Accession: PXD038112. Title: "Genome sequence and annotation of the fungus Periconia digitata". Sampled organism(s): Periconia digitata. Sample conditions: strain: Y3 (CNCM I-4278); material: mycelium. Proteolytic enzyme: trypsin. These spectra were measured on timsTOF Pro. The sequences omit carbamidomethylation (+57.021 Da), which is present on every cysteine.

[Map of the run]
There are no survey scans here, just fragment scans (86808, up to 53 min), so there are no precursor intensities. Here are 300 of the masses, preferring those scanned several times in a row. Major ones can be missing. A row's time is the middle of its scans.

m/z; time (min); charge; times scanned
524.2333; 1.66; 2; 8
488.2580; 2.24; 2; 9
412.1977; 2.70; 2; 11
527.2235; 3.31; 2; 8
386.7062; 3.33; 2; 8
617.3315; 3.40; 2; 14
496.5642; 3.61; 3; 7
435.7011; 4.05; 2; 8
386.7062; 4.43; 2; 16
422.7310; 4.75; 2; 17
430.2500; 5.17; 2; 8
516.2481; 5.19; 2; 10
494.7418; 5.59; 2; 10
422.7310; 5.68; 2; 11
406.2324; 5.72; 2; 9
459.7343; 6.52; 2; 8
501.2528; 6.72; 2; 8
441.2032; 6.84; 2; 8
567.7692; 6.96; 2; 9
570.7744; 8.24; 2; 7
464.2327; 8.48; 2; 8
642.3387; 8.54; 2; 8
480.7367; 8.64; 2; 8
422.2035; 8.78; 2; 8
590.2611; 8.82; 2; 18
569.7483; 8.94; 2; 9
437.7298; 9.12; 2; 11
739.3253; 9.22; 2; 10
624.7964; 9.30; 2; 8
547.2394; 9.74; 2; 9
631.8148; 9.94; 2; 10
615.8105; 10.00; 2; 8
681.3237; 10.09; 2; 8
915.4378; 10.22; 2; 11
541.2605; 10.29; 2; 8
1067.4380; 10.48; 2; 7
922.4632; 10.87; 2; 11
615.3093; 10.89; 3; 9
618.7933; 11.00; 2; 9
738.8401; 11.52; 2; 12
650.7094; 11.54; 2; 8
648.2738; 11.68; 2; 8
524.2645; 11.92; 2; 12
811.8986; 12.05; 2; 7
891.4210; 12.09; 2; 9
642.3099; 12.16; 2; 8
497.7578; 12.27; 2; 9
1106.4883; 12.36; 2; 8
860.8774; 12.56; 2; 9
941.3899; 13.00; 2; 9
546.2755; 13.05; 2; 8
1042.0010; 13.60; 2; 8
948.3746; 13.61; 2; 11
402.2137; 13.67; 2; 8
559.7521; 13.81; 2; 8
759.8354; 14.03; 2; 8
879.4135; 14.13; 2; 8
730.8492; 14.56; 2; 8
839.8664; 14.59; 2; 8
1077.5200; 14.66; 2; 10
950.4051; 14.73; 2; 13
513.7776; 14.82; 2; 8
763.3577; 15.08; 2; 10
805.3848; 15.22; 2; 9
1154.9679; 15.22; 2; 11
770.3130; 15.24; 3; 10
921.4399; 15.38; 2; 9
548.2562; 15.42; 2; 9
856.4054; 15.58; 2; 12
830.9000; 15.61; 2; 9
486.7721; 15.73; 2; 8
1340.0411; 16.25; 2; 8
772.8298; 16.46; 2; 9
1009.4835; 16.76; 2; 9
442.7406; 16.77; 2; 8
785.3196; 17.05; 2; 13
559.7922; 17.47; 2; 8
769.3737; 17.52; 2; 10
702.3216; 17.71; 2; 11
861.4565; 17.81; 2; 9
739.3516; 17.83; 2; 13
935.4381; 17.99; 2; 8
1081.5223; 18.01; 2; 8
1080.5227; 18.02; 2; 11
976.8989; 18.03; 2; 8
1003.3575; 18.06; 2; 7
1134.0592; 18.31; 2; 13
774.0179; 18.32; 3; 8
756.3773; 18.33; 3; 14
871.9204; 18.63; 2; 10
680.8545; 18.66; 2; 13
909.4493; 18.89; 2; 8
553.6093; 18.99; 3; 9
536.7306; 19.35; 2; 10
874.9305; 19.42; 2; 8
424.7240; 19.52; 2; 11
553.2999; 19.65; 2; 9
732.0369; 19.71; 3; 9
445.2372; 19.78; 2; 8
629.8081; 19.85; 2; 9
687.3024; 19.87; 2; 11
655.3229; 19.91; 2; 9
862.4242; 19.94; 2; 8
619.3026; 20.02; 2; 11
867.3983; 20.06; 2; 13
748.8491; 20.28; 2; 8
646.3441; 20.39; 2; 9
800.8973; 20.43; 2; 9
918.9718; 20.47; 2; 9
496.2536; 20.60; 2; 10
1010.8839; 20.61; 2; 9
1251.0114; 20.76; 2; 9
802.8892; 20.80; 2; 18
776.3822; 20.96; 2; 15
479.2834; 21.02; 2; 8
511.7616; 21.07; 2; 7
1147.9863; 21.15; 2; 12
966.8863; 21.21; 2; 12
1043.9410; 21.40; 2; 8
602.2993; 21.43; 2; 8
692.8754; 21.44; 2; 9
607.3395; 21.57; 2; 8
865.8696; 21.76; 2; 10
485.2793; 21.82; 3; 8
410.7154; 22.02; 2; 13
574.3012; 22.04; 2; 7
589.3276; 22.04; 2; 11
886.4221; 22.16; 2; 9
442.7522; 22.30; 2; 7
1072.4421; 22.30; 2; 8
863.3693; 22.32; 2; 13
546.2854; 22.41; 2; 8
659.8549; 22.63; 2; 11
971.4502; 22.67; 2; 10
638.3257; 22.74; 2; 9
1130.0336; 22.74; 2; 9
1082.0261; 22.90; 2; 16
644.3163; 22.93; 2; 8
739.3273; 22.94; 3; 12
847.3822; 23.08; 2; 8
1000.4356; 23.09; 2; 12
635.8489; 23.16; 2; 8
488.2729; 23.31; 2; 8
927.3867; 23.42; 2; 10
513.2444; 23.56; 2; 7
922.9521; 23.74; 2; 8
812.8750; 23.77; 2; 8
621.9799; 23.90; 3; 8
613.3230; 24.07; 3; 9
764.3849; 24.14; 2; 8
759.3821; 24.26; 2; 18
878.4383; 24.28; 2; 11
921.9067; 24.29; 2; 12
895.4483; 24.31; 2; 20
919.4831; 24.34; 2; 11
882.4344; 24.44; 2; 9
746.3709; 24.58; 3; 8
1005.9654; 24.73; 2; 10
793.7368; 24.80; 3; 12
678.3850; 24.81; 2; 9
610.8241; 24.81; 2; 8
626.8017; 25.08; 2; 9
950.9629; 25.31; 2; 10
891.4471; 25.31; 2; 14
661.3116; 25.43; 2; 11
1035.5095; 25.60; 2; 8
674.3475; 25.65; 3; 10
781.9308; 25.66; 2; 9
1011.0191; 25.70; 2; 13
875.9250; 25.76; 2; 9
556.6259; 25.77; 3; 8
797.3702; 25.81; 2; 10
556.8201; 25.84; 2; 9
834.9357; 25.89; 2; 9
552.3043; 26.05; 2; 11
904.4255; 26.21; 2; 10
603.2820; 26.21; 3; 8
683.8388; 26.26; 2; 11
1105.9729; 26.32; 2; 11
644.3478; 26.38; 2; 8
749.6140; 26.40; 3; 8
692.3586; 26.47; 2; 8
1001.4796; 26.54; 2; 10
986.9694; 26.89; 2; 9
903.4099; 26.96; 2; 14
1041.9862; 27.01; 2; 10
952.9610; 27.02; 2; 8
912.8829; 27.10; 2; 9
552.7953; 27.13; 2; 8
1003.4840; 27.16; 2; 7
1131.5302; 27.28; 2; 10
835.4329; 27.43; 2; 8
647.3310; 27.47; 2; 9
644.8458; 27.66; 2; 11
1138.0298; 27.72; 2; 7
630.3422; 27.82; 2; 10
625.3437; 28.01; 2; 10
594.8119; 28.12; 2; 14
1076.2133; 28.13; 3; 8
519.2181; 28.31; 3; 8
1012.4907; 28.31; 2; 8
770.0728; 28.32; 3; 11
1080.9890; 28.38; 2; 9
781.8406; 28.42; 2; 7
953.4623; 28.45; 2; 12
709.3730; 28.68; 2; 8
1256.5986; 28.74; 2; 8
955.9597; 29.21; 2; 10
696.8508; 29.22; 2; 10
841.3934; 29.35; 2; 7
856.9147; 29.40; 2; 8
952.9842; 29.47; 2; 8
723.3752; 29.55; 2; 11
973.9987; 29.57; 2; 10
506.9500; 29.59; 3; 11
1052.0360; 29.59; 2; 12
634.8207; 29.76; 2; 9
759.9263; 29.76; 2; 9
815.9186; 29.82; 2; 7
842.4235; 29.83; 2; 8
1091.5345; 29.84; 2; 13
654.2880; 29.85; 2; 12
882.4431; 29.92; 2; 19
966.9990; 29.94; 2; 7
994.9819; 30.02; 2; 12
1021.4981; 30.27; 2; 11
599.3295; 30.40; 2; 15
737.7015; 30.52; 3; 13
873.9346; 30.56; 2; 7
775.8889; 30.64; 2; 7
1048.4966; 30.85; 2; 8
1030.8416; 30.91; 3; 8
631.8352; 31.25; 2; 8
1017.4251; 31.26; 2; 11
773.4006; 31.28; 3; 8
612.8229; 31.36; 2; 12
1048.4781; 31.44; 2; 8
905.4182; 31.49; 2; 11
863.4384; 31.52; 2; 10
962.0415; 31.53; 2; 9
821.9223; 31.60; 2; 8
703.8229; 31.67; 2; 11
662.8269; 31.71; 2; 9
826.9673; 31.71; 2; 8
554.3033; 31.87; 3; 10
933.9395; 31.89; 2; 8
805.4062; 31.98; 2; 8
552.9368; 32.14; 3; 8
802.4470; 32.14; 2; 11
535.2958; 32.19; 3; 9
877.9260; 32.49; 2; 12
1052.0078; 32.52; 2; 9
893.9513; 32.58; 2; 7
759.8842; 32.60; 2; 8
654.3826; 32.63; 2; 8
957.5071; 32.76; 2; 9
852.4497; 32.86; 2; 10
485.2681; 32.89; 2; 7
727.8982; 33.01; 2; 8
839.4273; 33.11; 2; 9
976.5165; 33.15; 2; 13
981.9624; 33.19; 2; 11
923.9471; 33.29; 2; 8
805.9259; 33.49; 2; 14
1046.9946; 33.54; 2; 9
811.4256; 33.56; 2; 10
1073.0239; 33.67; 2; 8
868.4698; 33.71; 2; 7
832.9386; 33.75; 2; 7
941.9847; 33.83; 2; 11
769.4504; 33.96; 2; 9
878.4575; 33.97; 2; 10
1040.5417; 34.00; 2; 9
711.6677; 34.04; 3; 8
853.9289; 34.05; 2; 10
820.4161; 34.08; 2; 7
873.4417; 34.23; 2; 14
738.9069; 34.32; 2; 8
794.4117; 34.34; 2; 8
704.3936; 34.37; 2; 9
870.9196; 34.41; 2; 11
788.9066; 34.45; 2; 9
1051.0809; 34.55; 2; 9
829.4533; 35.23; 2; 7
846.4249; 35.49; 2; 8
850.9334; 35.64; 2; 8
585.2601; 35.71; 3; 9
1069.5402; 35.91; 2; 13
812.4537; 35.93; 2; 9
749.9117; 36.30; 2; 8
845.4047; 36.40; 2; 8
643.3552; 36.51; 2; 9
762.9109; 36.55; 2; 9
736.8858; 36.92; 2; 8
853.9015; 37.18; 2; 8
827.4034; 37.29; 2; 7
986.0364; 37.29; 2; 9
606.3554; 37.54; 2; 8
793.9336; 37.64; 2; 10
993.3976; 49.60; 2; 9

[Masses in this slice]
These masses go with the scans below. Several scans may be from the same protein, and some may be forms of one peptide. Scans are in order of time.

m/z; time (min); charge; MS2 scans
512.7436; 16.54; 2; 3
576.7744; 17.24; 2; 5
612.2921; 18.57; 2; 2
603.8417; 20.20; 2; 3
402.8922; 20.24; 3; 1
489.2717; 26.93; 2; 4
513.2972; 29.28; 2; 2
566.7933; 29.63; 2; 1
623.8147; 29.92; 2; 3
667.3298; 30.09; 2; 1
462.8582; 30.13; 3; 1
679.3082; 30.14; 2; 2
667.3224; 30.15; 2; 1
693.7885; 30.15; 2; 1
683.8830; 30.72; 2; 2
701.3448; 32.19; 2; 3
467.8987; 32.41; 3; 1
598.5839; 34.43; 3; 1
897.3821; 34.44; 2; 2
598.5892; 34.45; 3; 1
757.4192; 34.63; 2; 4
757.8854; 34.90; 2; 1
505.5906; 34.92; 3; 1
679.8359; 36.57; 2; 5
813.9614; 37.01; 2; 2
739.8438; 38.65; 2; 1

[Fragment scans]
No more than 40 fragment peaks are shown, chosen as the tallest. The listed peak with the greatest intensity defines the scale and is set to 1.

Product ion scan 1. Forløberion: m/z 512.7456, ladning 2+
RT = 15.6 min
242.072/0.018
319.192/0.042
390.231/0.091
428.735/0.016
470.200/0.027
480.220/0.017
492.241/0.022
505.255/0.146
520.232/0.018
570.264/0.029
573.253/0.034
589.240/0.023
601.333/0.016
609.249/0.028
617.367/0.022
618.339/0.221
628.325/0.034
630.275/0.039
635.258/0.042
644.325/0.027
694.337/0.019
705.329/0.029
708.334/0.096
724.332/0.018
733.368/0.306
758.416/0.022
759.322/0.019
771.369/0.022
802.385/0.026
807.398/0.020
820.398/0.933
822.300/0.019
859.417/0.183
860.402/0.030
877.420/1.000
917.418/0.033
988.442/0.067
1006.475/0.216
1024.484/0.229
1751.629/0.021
Candidate: FGSDLDAATK 0.99
Assignments: 319.192 = y3; 390.231 = y4; 492.241 = a5; 505.255 = y5; 520.232 = b5; 618.339 = y6; 635.258 = b6; 733.368 = y7; 759.322 = b8-H2O; 802.385 = y8-H2O; 820.398 = y8; 859.417 = y9-H2O; 860.402 = y9-NH3; 877.420 = y9; 1024.484 = p

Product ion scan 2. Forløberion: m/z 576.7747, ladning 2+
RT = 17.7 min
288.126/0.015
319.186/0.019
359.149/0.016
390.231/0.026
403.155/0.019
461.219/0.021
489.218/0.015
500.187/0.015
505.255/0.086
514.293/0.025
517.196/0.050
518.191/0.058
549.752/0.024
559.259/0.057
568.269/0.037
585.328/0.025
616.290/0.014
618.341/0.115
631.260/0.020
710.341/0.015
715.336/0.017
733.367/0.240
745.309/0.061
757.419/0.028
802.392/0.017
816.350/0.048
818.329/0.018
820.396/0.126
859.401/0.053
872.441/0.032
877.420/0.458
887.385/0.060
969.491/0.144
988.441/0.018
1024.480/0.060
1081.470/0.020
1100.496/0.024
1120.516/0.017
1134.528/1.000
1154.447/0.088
Relative to scan 1, the neutral mass is about 128.06 Da heavier. The peaks in common include that scan's y4, y5, y6, y7, y8 and y9.
Candidate: QFGSDLDAATK 0.99
Assignments: 390.231 = y4; 403.155 = b4-NH3; 505.255 = y5; 517.196 = b5-H2O; 568.269 = p-NH3++; 618.341 = y6; 631.260 = b6-NH3; 733.367 = y7; 745.309 = b7-H2O; 802.392 = y8-H2O; 816.350 = b8-H2O; 820.396 = y8; 859.401 = y9-H2O; 877.420 = y9; 887.385 = b9-H2O; 1024.480 = y10

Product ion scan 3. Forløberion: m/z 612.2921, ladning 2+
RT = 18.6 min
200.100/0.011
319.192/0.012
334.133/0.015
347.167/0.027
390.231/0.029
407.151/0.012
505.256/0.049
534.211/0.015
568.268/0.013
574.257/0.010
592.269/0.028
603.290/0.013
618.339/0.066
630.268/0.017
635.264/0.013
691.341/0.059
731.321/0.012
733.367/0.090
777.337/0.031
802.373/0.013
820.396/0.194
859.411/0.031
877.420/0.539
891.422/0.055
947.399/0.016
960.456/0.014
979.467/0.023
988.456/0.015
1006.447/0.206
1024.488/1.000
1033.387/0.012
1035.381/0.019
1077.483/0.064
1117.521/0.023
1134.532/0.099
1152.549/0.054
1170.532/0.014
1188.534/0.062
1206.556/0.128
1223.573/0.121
Against scan 2, the neutral mass is about 71.03 Da heavier. The peaks in common include scan 2's y4, y5, y6, y7, y8, y9 and y10.
Candidate: AQFGSDLDAATK 0.99
Assignments: 200.100 = b2; 319.192 = y3; 347.167 = b3; 390.231 = y4; 407.151 = internal-FGSD; 505.256 = y5; 568.268 = y11-NH3++; 603.290 = p-H2O++; 618.339 = y6; 733.367 = y7; 802.373 = y8-H2O; 820.396 = y8; 859.411 = y9-H2O; 877.420 = y9; 1024.488 = y10; 1077.483 = b11; 1134.532 = y11-H2O; 1152.549 = y11; 1223.573 = p

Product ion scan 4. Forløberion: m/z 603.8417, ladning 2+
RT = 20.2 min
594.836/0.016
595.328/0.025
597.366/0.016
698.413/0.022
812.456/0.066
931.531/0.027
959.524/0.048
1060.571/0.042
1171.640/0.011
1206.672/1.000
Candidate: LRDVITNFTK 0.99
Assignments: 594.836 = p-H2O++; 595.328 = p-NH3++; 597.366 = b5; 698.413 = b6; 812.456 = b7; 931.531 = a8; 959.524 = b8; 1060.571 = b9; 1206.672 = p

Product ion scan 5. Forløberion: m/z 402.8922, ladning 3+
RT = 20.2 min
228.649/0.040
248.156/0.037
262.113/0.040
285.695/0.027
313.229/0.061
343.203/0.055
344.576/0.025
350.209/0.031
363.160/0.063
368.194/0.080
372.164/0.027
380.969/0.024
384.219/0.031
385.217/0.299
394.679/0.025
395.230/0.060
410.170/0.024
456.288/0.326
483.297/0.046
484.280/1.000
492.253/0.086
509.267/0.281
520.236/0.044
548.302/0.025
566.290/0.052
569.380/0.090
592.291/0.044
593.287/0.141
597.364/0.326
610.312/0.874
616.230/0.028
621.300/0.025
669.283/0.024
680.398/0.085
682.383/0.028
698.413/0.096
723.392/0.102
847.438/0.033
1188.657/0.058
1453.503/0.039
Candidate: LRDVITNFTK 0.99
Assignments: 248.156 = y2; 262.113 = internal-NF; 363.160 = internal-TNF; 368.194 = b3-NH3; 385.217 = b3; 395.230 = y3; 456.288 = a4; 484.280 = b4; 509.267 = y4; 592.291 = y5-H2O; 593.287 = y5-NH3; 597.364 = b5; 610.312 = y5; 680.398 = b6-H2O; 698.413 = b6; 723.392 = y6

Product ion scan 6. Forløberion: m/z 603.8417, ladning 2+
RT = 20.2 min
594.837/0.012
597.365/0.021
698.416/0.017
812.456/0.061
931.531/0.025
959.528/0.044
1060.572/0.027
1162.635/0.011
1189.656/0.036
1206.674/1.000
Same precursor as scan 4 and at about the same time. The peaks in common include that scan's b5, b6, b7, b8 and b9.
Candidate: LRDVITNFTK 0.90
Assignments: 594.837 = p-H2O++; 597.365 = b5; 698.416 = b6; 812.456 = b7; 931.531 = a8; 959.528 = b8; 1060.572 = b9; 1206.674 = p

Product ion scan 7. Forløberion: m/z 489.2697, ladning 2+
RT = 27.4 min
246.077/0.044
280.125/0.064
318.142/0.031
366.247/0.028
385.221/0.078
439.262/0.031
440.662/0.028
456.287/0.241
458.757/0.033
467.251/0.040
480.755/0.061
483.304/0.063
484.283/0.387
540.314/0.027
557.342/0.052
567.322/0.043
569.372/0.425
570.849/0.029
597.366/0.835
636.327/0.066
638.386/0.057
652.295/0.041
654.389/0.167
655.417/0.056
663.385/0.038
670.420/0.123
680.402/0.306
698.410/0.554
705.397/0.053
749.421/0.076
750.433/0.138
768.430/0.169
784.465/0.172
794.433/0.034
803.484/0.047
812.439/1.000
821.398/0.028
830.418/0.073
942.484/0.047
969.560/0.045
Compared with scan 5, the neutral mass is about 229.13 Da lighter. Shared peaks include that scan's b3, b4, b5 and b6.
Candidate: LRDVITNF 0.95
Assignments: 280.125 = y2; 385.221 = b3; 456.287 = a4; 467.251 = b4-NH3; 480.755 = p-NH3++; 484.283 = b4; 569.372 = a5; 597.366 = b5; 670.420 = a6; 680.402 = b6-H2O; 698.410 = b6; 784.465 = a7; 794.433 = b7-H2O; 812.439 = b7

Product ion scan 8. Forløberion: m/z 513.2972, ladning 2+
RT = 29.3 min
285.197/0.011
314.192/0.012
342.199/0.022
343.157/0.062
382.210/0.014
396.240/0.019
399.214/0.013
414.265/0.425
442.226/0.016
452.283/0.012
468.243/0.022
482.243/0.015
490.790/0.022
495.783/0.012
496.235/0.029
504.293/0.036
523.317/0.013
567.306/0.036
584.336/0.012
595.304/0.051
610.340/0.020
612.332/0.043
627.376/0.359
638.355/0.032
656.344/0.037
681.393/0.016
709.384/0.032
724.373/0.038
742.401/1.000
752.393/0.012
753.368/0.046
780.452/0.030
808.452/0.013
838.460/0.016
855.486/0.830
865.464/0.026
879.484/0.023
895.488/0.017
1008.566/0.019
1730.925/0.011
Candidate: GLLDNVPVAK 0.99
Assignments: 314.192 = y6++; 342.199 = internal-LLD; 343.157 = internal-LDN; 399.214 = b4; 414.265 = y4; 442.226 = internal-LDNV; 496.235 = b5-NH3; 504.293 = p-H2O++; 584.336 = a6; 595.304 = b6-NH3; 612.332 = b6; 627.376 = y6; 709.384 = b7; 742.401 = y7; 780.452 = a8; 808.452 = b8; 838.460 = y8-NH3; 855.486 = y8; 879.484 = b9

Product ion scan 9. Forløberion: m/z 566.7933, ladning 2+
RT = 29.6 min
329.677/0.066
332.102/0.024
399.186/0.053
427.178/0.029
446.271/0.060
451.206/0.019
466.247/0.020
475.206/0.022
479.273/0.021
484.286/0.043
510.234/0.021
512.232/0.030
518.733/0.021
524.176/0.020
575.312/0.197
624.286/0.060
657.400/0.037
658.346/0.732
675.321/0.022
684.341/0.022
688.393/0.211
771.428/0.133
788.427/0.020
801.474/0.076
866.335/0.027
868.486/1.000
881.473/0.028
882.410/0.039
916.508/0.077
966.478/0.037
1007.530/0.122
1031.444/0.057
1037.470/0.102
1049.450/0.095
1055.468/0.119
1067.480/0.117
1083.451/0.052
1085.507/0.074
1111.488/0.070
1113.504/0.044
Candidate: ESDLLATIDR 0.85
Assignments: 427.178 = b4-H2O; 575.312 = y5; 688.393 = y6; 801.474 = y7; 916.508 = y8

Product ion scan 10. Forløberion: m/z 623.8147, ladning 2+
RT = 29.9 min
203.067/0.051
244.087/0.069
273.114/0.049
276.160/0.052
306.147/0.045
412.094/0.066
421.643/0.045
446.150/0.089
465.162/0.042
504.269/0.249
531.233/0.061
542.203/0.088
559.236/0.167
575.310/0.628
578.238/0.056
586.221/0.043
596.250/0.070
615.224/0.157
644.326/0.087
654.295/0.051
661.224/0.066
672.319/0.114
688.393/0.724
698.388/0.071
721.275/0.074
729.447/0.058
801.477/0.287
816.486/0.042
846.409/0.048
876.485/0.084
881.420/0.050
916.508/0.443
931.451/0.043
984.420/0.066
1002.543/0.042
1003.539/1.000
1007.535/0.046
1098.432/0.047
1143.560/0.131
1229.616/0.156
Compared with scan 9, the neutral mass is about 114.04 Da heavier. The peaks in common include scan 9's y5, y6, y7 and y8.
Candidate: NESDLLATIDR 0.99
Assignments: 203.067 = internal-SD; 273.114 = y2-NH3; 446.150 = b4; 504.269 = y4; 542.203 = b5-NH3; 559.236 = b5; 575.310 = y5; 644.326 = a6; 672.319 = b6; 688.393 = y6; 801.477 = y7; 916.508 = y8; 1003.539 = y9

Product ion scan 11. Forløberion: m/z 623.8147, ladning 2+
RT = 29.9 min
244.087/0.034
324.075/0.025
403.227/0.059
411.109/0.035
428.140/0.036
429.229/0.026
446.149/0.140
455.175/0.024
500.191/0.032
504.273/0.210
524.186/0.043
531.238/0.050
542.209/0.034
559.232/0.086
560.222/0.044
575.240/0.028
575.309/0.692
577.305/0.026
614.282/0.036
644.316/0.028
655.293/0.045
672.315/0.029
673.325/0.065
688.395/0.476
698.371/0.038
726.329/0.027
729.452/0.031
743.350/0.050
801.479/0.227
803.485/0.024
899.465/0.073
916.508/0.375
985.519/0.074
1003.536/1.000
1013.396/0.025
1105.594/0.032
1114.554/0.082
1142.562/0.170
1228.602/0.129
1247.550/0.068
The same precursor as scan 10 and at about the same time. Recurring here: scan 10's b5, b6, y4, y5, y6, y7, y8 and y9.
Candidate: NESDLLATIDR 0.99
Assignments: 403.227 = y3; 428.140 = b4-H2O; 429.229 = internal-SDLL; 446.149 = b4; 504.273 = y4; 531.238 = a5; 542.209 = b5-NH3; 559.232 = b5; 575.309 = y5; 644.316 = a6; 655.293 = b6-NH3; 672.315 = b6; 688.395 = y6; 726.329 = b7-NH3; 743.350 = b7; 801.479 = y7; 916.508 = y8; 985.519 = y9-H2O; 1003.536 = y9

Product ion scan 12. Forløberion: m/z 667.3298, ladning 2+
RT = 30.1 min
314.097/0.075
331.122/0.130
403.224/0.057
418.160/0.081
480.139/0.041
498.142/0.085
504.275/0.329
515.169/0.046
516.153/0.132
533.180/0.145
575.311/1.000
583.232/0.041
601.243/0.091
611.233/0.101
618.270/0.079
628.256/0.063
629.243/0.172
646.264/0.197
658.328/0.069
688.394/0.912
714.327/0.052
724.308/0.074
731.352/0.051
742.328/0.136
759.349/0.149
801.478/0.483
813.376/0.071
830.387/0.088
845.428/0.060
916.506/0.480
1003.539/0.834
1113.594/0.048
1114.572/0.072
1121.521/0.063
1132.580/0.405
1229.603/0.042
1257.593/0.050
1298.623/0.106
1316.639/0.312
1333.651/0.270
Relative to scan 10, this peptide measures about 87.03 Da heavier. The peaks in common include that scan's y4, y5, y6, y7, y8 and y9. Moved by the same mass: that scan's b4 to 533.180 (b5 here), b5 to 646.264 (b6 here), b6 to 759.349 (b7 here).
Candidate: SNESDLLATIDR 0.99
Assignments: 314.097 = b3-NH3; 331.122 = b3; 403.224 = y3; 504.275 = y4; 515.169 = b5-H2O; 516.153 = b5-NH3; 533.180 = b5; 575.311 = y5; 618.270 = a6; 628.256 = b6-H2O; 629.243 = b6-NH3; 646.264 = b6; 658.328 = p-H2O++; 688.394 = y6; 731.352 = a7; 742.328 = b7-NH3; 759.349 = b7; 801.478 = y7; 830.387 = b8; 916.506 = y8; 1003.539 = y9; 1114.572 = y10-H2O; 1132.580 = y10; 1229.603 = y11-NH3; 1333.651 = p

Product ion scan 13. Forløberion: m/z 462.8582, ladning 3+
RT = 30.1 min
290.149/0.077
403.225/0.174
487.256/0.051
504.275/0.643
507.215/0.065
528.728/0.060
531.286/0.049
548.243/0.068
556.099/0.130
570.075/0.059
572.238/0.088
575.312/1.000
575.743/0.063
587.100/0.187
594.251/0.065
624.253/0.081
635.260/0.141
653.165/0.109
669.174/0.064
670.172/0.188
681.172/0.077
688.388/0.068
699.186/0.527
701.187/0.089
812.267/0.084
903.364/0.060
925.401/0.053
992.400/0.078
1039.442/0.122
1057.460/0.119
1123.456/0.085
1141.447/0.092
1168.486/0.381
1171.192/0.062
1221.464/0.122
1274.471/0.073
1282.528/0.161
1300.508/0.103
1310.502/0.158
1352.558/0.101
Against scan 12, this peptide measures about 52.91 Da heavier. Recurring here: scan 12's y3, y4, y5 and y6. Shifted by that mass: scan 12's b6 to 699.186, b7 to 812.267.
Candidate: SNESDLLATIDR with an iron(III) ion in place of three protons (+52.911 Da); the site is not settled 0.90
Assignments: 290.149 = y2; 403.225 = y3; 487.256 = y4-NH3; 504.275 = y4; 528.728 = y9++; 575.312 = y5; 681.172 = b6-H2O; 688.388 = y6; 699.186 = b6; 812.267 = b7; 1039.442 = y9-NH3; 1168.486 = y10-NH3; 1282.528 = y11-NH3

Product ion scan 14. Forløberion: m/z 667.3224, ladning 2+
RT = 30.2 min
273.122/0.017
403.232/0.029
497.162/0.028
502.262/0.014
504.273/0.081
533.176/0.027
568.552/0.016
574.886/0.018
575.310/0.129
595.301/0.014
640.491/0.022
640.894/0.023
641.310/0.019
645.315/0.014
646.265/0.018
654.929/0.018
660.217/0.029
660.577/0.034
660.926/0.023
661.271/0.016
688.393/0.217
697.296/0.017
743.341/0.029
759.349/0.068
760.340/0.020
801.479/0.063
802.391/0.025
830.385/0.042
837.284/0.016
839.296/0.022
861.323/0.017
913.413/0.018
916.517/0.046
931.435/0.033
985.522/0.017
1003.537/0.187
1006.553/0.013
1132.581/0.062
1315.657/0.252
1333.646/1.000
Same precursor as scan 12 and at about the same time. The peaks in common include that scan's y3, y4, y5, y6, y7, y8, y9 and y10.
Candidate: SNESDLLATIDR 0.99
Assignments: 273.122 = y2-NH3; 403.232 = y3; 504.273 = y4; 533.176 = b5; 575.310 = y5; 646.265 = b6; 688.393 = y6; 759.349 = b7; 801.479 = y7; 802.391 = a8; 830.385 = b8; 913.413 = b9-H2O; 916.517 = y8; 931.435 = b9; 985.522 = y9-H2O; 1003.537 = y9; 1132.581 = y10; 1333.646 = p

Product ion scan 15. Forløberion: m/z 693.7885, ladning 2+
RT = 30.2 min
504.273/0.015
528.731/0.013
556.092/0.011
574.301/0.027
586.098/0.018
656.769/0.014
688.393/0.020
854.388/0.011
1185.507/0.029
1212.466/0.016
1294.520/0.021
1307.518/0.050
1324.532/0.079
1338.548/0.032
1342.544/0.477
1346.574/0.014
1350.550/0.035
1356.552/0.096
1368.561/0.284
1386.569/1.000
Candidate: SNESDLLATIDR, carrying an iron(III) ion in place of three protons (+52.911 Da) at an undetermined site 0.40
Assignments: 504.273 = y4; 528.731 = y9++; 586.098 = b5; 688.393 = y6; 1185.507 = y10; 1212.466 = b11; 1386.569 = p

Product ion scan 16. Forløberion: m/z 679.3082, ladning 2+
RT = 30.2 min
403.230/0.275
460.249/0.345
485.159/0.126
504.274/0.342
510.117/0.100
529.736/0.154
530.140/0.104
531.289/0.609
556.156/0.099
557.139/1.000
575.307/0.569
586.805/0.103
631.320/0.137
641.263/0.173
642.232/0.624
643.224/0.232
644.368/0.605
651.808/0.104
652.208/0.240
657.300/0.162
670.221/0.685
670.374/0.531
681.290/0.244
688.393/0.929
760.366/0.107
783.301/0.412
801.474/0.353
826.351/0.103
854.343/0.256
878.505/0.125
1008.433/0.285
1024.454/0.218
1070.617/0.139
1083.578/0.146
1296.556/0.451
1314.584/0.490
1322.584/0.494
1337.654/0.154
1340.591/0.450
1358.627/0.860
Candidate: SNESDLLATIDR plus an aluminium ion in place of three protons (+23.958 Da), site not determined 0.40
Assignments: 403.230 = y3; 504.274 = y4; 557.139 = b5; 575.307 = y5; 652.208 = b6-H2O; 670.221 = b6; 670.374 = y6-H2O; 688.393 = y6; 783.301 = b7; 801.474 = y7; 826.351 = a8; 854.343 = b8

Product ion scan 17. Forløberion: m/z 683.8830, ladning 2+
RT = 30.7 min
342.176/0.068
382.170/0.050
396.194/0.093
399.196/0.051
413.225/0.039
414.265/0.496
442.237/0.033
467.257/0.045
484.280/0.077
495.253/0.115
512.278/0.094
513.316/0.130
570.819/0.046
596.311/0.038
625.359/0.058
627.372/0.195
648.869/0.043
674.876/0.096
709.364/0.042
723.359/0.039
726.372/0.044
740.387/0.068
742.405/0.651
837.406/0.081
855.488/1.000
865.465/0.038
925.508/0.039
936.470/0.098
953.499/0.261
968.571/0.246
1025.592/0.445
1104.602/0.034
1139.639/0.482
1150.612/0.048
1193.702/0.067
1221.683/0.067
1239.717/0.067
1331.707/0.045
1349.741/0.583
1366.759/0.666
Compared with scan 8, this peptide measures about 341.17 Da heavier. Recurring here: scan 8's y4, y6, y7 and y8. Shifted by that mass: scan 8's b4 to 740.387 (b8 here), b6 to 953.499 (b10 here).
Candidate: AGVNGLLDNVPVAK 0.99
Assignments: 342.176 = b4; 382.170 = b5-NH3; 399.196 = b5; 414.265 = y4; 495.253 = b6-NH3; 512.278 = b6; 625.359 = b7; 627.372 = y6; 674.876 = p-H2O++; 723.359 = b8-NH3; 740.387 = b8; 742.405 = y7; 837.406 = b9-NH3; 855.488 = y8; 925.508 = a10; 936.470 = b10-NH3; 953.499 = b10; 968.571 = y9; 1025.592 = y10; 1139.639 = y11; 1221.683 = y12-NH3; 1366.759 = p

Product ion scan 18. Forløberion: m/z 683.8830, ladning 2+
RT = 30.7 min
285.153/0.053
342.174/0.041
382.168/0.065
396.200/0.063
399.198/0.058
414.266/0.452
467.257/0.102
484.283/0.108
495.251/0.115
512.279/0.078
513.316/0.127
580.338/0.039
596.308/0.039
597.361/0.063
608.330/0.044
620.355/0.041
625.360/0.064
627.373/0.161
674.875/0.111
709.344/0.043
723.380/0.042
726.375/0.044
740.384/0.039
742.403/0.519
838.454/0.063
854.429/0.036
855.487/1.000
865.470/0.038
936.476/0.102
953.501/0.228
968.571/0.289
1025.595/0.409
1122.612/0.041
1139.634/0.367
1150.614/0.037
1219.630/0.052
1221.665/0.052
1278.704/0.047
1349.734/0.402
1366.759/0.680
Same precursor as scan 17 and at about the same time. Recurring here: scan 17's b10, y4, y6, y7, y8, y9, y10 and y11.
Candidate: AGVNGLLDNVPVAK 0.99
Assignments: 285.153 = internal-NGL; 342.174 = b4; 382.168 = b5-NH3; 399.198 = b5; 414.266 = y4; 484.283 = a6; 495.251 = b6-NH3; 512.279 = b6; 608.330 = b7-NH3; 625.360 = b7; 627.373 = y6; 674.875 = p-H2O++; 740.384 = b8; 742.403 = y7; 838.454 = y8-NH3; 854.429 = b9; 855.487 = y8; 936.476 = b10-NH3; 953.501 = b10; 968.571 = y9; 1025.595 = y10; 1122.612 = y11-NH3; 1139.634 = y11; 1221.665 = y12-NH3; 1278.704 = y13-NH3; 1366.759 = p

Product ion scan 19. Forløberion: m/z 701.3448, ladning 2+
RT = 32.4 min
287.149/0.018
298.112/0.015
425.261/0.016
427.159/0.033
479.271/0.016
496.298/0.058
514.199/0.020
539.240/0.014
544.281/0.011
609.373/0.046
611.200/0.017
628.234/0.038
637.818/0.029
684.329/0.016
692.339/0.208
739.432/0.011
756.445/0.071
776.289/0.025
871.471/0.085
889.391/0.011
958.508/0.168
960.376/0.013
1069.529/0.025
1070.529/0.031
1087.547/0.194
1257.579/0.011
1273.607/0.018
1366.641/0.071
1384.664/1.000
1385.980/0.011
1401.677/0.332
Candidate: QWESDFLAHLR 0.99
Assignments: 287.149 = a2; 298.112 = b2-NH3; 425.261 = y3; 427.159 = b3-NH3; 479.271 = y4-NH3; 496.298 = y4; 514.199 = b4-NH3; 544.281 = y9++; 609.373 = y5; 628.234 = b5-H2O; 692.339 = p-H2O++; 739.432 = y6-NH3; 756.445 = y6; 776.289 = b6-NH3; 871.471 = y7; 958.508 = y8; 1069.529 = y9-H2O; 1070.529 = y9-NH3; 1087.547 = y9; 1273.607 = y10; 1401.677 = p

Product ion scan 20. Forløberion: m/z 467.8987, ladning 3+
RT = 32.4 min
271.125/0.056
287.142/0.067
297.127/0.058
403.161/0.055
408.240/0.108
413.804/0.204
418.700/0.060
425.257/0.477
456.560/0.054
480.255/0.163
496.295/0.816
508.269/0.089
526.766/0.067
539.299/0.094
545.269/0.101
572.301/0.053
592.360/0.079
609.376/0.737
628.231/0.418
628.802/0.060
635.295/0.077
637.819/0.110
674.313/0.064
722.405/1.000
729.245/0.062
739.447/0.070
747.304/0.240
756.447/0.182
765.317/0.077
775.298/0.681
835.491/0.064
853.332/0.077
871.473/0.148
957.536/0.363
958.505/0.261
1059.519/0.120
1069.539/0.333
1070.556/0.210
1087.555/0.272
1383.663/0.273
The same neutral mass as scan 19, in a different charge state and at about the same time. The peaks in common include that scan's y3, y4, y5, y6, y7, y8 and y9.
Candidate: QWESDFLAHLR 0.99
Assignments: 403.161 = internal-WES; 425.257 = y3; 496.295 = y4; 592.360 = y5-NH3; 609.376 = y5; 628.231 = b5-H2O; 628.802 = y10-NH3++; 756.447 = y6; 775.298 = b6-H2O; 871.473 = y7; 958.505 = y8; 1069.539 = y9-H2O; 1087.555 = y9

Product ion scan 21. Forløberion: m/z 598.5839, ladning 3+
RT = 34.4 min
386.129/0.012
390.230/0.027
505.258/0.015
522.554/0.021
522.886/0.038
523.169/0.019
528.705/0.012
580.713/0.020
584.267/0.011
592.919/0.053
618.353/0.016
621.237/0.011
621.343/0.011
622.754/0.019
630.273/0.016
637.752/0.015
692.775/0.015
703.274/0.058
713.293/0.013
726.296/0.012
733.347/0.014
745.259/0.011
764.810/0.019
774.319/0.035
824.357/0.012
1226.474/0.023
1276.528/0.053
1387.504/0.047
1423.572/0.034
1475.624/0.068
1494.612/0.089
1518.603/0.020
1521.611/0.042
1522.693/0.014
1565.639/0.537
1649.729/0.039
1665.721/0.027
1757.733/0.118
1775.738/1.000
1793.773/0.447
Candidate: EVAAFAQFGSDLDAATK plus an iron(III) ion in place of three protons (+52.911 Da), site not determined 0.30
Assignments: 390.230 = y4; 505.258 = y5; 522.554 = y15+++; 522.886 = y15+++ 13C; 592.919 = p-NH3+++; 618.353 = y6; 703.274 = y13-H2O++; 774.319 = y15-H2O++; 824.357 = y16-NH3++; 1387.504 = b13-NH3; 1423.572 = y13; 1494.612 = y14; 1565.639 = y15

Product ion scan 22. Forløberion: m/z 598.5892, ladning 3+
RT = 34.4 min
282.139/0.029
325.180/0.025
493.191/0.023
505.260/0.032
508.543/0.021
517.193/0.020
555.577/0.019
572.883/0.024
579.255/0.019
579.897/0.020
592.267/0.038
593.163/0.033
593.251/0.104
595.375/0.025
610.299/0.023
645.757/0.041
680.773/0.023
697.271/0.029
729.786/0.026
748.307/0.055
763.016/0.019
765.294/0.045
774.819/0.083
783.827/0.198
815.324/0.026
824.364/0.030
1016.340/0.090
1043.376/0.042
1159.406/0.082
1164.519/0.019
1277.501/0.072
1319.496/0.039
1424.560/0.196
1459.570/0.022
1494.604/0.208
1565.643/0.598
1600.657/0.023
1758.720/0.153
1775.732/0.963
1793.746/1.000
Candidate: no confident match

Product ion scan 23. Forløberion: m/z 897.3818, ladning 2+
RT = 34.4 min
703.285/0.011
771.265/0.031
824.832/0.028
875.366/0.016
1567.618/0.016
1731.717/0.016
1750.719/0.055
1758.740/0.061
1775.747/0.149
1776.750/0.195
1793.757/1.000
Candidate: not identified

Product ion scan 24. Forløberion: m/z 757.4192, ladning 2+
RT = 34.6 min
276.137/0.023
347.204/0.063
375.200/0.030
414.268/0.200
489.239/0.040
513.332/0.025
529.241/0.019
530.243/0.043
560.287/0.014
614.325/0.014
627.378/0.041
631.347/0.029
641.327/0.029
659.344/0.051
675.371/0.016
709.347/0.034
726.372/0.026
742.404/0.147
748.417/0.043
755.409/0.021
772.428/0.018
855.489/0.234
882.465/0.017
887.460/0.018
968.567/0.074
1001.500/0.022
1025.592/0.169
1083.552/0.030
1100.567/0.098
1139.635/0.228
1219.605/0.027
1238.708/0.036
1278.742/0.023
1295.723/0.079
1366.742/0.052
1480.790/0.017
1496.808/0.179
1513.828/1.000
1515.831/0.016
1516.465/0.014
Relative to scan 17, this peptide measures about 147.07 Da heavier. The peaks in common include that scan's y4, y6, y7, y8, y9, y10 and y11. Moved by the same mass: scan 17's b4 to 489.239 (b5 here), b6 to 659.344 (b7 here), b7 to 772.428 (b8 here), b8 to 887.460 (b9 here), b10 to 1100.567 (b11 here).
Candidate: FAGVNGLLDNVPVAK 0.99
Assignments: 276.137 = b3; 347.204 = a4; 375.200 = b4; 414.268 = y4; 489.239 = b5; 513.332 = y5; 529.241 = b6-NH3; 627.378 = y6; 631.347 = a7; 641.327 = b7-H2O; 659.344 = b7; 675.371 = y14-NH3++; 742.404 = y7; 748.417 = p-H2O++; 755.409 = b8-NH3; 772.428 = b8; 855.489 = y8; 887.460 = b9; 968.567 = y9; 1001.500 = b10; 1025.592 = y10; 1083.552 = b11-NH3; 1100.567 = b11; 1139.635 = y11; 1238.708 = y12; 1295.723 = y13; 1366.742 = y14; 1513.828 = p

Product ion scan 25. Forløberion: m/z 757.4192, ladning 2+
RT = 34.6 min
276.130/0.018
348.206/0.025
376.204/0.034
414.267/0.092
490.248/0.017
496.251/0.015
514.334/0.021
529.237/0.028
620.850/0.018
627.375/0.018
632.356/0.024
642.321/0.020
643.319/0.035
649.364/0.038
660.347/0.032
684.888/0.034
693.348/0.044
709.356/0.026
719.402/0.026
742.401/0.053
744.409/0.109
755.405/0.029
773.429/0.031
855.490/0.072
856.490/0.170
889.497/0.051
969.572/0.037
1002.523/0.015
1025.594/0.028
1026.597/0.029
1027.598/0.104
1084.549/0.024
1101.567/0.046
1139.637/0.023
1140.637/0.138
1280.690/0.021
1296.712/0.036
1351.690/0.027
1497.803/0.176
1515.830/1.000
The same precursor as scan 24 and at about the same time. Recurring here: that scan's b3, y4, y6, y7, y8, y10 and y11.
Candidate: FAGVNGLLDNVPVAK 0.99
Assignments: 276.130 = b3; 414.267 = y4; 529.237 = b6-NH3; 627.375 = y6; 642.321 = b7-NH3; 742.401 = y7; 755.405 = b8-NH3; 855.490 = y8; 1025.594 = y10; 1026.597 = y10 13C; 1139.637 = y11; 1296.712 = b13

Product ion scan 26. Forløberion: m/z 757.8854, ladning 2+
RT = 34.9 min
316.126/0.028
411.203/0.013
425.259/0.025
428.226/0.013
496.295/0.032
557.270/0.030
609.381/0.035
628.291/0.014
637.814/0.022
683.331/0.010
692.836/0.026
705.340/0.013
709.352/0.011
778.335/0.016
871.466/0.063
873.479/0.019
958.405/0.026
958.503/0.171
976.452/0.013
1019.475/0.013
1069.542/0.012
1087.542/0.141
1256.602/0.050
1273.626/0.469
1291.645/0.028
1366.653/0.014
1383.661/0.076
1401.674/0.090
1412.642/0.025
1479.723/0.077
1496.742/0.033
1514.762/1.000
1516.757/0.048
Against scan 19, this peptide measures about 113.08 Da heavier. Shared peaks include scan 19's y3, y4, y5, y7, y8, y9 and y10.
Candidate: LQWESDFLAHLR 0.99
Assignments: 316.126 = internal-WE; 411.203 = b3-NH3; 425.259 = y3; 428.226 = b3; 496.295 = y4; 557.270 = b4; 609.381 = y5; 692.836 = y11-NH3++; 871.466 = y7; 958.503 = y8; 1019.475 = b8; 1069.542 = y9-H2O; 1087.542 = y9; 1256.602 = y10-NH3; 1273.626 = y10; 1383.661 = y11-H2O; 1401.674 = y11; 1514.762 = p

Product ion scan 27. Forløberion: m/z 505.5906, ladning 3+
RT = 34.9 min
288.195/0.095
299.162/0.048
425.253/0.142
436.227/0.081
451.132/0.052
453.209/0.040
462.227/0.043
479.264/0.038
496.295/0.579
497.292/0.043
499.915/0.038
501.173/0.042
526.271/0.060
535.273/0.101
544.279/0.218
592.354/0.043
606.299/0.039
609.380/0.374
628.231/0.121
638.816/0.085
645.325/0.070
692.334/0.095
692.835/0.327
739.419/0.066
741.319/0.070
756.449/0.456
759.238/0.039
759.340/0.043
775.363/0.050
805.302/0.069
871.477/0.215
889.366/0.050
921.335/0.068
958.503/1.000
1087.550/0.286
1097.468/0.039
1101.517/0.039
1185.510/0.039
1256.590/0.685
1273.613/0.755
The same neutral mass as scan 26, at another charge and at about the same time. Shared peaks include that scan's y4, y5, y7, y8 and y9.
Candidate: LQWESDFLAHLR 0.99
Assignments: 496.295 = y4; 499.915 = p-NH3+++; 535.273 = y9-H2O++; 544.279 = y9++; 592.354 = y5-NH3; 609.380 = y5; 692.334 = y11-H2O++; 692.835 = y11-NH3++; 739.419 = y6-NH3; 741.319 = b6-H2O; 756.449 = y6; 871.477 = y7; 889.366 = b7-NH3; 958.503 = y8; 1087.550 = y9; 1256.590 = y10-NH3

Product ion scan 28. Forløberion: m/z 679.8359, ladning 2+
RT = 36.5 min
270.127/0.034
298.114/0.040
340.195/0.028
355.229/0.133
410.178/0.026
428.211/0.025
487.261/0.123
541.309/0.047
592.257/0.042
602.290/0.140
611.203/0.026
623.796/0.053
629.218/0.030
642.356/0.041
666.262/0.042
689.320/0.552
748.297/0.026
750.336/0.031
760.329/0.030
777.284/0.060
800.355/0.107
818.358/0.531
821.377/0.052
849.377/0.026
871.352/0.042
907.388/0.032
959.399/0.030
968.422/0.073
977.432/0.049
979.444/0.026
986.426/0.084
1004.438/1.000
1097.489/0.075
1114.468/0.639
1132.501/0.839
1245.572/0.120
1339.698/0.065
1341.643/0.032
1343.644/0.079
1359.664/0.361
Candidate: ILQWESDFLAH 0.99
Assignments: 340.195 = y3; 355.229 = b3; 487.261 = y4; 541.309 = b4; 602.290 = y5; 689.320 = y6; 800.355 = y7-H2O; 818.358 = y7; 986.426 = y8-H2O; 1004.438 = y8; 1114.468 = y9-H2O; 1132.501 = y9; 1245.572 = y10

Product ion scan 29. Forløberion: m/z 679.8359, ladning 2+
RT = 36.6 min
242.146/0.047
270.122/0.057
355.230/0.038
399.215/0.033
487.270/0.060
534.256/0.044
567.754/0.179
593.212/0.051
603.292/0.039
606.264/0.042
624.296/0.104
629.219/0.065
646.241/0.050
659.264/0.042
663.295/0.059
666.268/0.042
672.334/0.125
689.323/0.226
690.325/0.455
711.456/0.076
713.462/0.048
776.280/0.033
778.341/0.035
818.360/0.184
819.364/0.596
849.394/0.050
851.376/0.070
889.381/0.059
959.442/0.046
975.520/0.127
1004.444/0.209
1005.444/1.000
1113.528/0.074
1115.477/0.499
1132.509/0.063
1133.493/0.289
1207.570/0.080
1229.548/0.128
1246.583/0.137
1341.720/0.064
Same precursor as scan 28 and at about the same time. The peaks in common include that scan's b3, y4, y6, y7, y8 and y9.
Candidate: ILQWESDFLAH 0.99
Assignments: 355.230 = b3; 487.270 = y4; 689.323 = y6; 818.360 = y7; 1004.444 = y8; 1115.477 = y9-NH3; 1132.509 = y9

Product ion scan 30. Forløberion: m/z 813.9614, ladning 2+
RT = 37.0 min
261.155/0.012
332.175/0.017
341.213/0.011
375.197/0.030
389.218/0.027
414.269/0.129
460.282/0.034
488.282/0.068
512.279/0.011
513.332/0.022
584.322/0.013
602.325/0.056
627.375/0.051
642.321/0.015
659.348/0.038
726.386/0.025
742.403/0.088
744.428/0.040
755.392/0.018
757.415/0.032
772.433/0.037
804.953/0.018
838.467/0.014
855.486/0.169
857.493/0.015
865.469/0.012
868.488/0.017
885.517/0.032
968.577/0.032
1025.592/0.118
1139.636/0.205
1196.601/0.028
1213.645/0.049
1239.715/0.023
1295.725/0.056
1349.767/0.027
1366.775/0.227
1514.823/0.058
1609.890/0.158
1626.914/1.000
Relative to scan 24, this peptide measures about 113.08 Da heavier. Shared peaks include that scan's y5, y6, y7, y8, y9, y10, y11 and y13. Shifted by that mass: that scan's b3 to 389.218 (b4 here), b4 to 488.282 (b5 here), b5 to 602.325 (b6 here), b7 to 772.433 (b8 here), b8 to 885.517 (b9 here).
Candidate: IFAGVNGLLDNVPVAK 0.99
Assignments: 261.155 = b2; 375.197 = internal-FAGV; 389.218 = b4; 414.269 = y4; 488.282 = b5; 513.332 = y5; 584.322 = b6-H2O; 602.325 = b6; 627.375 = y6; 642.321 = b7-NH3; 659.348 = b7; 742.403 = y7; 755.392 = b8-NH3; 757.415 = y15++; 772.433 = b8; 804.953 = p-H2O++; 838.467 = y8-NH3; 855.486 = y8; 868.488 = b9-NH3; 885.517 = b9; 968.577 = y9; 1025.592 = y10; 1139.636 = y11; 1196.601 = b12-NH3; 1213.645 = b12; 1295.725 = y13; 1366.775 = y14; 1626.914 = p

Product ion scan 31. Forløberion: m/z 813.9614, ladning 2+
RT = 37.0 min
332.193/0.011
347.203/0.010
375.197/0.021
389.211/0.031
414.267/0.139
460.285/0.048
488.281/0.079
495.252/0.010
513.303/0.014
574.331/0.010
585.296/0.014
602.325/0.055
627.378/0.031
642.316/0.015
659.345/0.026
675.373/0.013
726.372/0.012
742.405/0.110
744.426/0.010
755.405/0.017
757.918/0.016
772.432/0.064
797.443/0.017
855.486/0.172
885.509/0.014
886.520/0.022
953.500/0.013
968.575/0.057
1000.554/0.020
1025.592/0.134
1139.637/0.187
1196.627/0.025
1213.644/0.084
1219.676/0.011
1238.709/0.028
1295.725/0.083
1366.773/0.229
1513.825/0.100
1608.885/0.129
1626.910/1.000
The same precursor as scan 30 and at about the same time. Shared peaks include scan 30's y6, y7, y8, y9, y10, y11, y13 and y14.
Candidate: IFAGVNGLLDNVPVAK 0.99
Assignments: 332.193 = b3; 375.197 = internal-FAGV; 389.211 = b4; 414.267 = y4; 460.285 = a5; 488.281 = b5; 513.303 = y10++; 574.331 = a6; 585.296 = b6-NH3; 602.325 = b6; 627.378 = y6; 642.316 = b7-NH3; 659.345 = b7; 675.373 = y14-NH3++; 742.405 = y7; 755.405 = b8-NH3; 772.432 = b8; 855.486 = y8; 885.509 = b9; 968.575 = y9; 1000.554 = b10; 1025.592 = y10; 1139.637 = y11; 1196.627 = b12-NH3; 1213.644 = b12; 1238.709 = y12; 1295.725 = y13; 1366.773 = y14; 1513.825 = y15; 1626.910 = p

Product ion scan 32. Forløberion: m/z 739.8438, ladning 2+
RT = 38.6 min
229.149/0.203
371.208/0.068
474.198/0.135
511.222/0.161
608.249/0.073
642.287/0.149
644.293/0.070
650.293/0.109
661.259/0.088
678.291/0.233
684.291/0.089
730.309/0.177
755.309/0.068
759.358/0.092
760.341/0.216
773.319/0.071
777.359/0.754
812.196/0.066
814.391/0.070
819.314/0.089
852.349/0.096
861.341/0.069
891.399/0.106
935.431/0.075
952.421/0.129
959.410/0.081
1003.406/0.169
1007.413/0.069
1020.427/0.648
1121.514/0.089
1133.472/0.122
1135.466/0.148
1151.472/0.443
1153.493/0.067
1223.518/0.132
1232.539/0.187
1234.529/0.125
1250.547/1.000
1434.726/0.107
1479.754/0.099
Candidate: QYSPMAVNEMVPL 0.99
Assignments: 229.149 = y2; 474.198 = internal-VNEM; 642.287 = internal-PMAVNE; 650.293 = a6; 661.259 = b6-NH3; 678.291 = b6; 759.358 = b7-H2O; 760.341 = b7-NH3; 777.359 = b7; 891.399 = b8; 1003.406 = b9-NH3; 1020.427 = b9; 1133.472 = b10-H2O; 1151.472 = b10; 1232.539 = b11-H2O; 1250.547 = b11

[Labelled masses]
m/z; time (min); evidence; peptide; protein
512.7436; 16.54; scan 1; FGSDLDAATK; ATP synthase subunit alpha (A0A9W4U388)
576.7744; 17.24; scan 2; QFGSDLDAATK; ATP synthase subunit alpha (A0A9W4U388)
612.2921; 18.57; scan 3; AQFGSDLDAATK; ATP synthase subunit alpha (A0A9W4U388)
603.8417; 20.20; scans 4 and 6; LRDVITNFTK; ATP synthase subunit alpha (A0A9W4U388)
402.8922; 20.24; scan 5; LRDVITNFTK; ATP synthase subunit alpha (A0A9W4U388)
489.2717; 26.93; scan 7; LRDVITNF; ATP synthase subunit alpha (A0A9W4U388)
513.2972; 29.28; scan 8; GLLDNVPVAK; ATP synthase subunit alpha (A0A9W4U388)
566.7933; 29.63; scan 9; ESDLLATIDR; ATP synthase subunit alpha (A0A9W4U388)
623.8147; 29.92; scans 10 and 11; NESDLLATIDR; ATP synthase subunit alpha (A0A9W4U388)
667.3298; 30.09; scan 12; SNESDLLATIDR; ATP synthase subunit alpha (A0A9W4U388)
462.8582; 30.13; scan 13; SNESDLLATIDR + an iron(III) ion in place of three protons (+52.911 Da) (site open); ATP synthase subunit alpha (A0A9W4U388)
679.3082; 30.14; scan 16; SNESDLLATIDR with an aluminium ion in place of three protons (+23.958 Da) (unlocalised) (only a guess); ATP synthase subunit alpha (A0A9W4U388), if the peptide is right
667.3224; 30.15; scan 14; SNESDLLATIDR; ATP synthase subunit alpha (A0A9W4U388)
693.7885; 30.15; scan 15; SNESDLLATIDR and an iron(III) ion in place of three protons (+52.911 Da), position not fixed by the fragments (only a guess); ATP synthase subunit alpha (A0A9W4U388), if the peptide is right
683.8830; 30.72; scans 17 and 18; AGVNGLLDNVPVAK; ATP synthase subunit alpha (A0A9W4U388)
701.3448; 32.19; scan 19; QWESDFLAHLR; ATP synthase subunit alpha (A0A9W4U388)
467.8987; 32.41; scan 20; QWESDFLAHLR; ATP synthase subunit alpha (A0A9W4U388)
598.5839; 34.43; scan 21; EVAAFAQFGSDLDAATK with an iron(III) ion in place of three protons (+52.911 Da) (unlocalised) (only a guess); ATP synthase subunit alpha (A0A9W4U388), if the peptide is right
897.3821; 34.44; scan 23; unknown; -
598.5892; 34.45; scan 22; unknown; -
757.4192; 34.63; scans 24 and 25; FAGVNGLLDNVPVAK; ATP synthase subunit alpha (A0A9W4U388)
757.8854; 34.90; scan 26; LQWESDFLAHLR; ATP synthase subunit alpha (A0A9W4U388)
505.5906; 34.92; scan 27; LQWESDFLAHLR; ATP synthase subunit alpha (A0A9W4U388)
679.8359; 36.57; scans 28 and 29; ILQWESDFLAH; ATP synthase subunit alpha (A0A9W4U388)
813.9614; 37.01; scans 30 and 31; IFAGVNGLLDNVPVAK; ATP synthase subunit alpha (A0A9W4U388)
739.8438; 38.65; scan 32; QYSPMAVNEMVPL; ATP synthase subunit alpha (A0A9W4U388)

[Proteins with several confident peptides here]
- Scans 1, 2, 3, 4, 5, 6, 7, 8, 9, 10, 11, 12, 13, 14, 17, 18, 19, 20, 24, 25, 26, 27, 28, 29, 30, 31 and 32: 16 peptides of ATP synthase subunit alpha (PDIGIT_LOCUS2153, A0A9W4U388). These scans cover residues 448-459, 476-529 and 541-550 of its 553 residues. Scans 15, 16 and 21 may belong here too.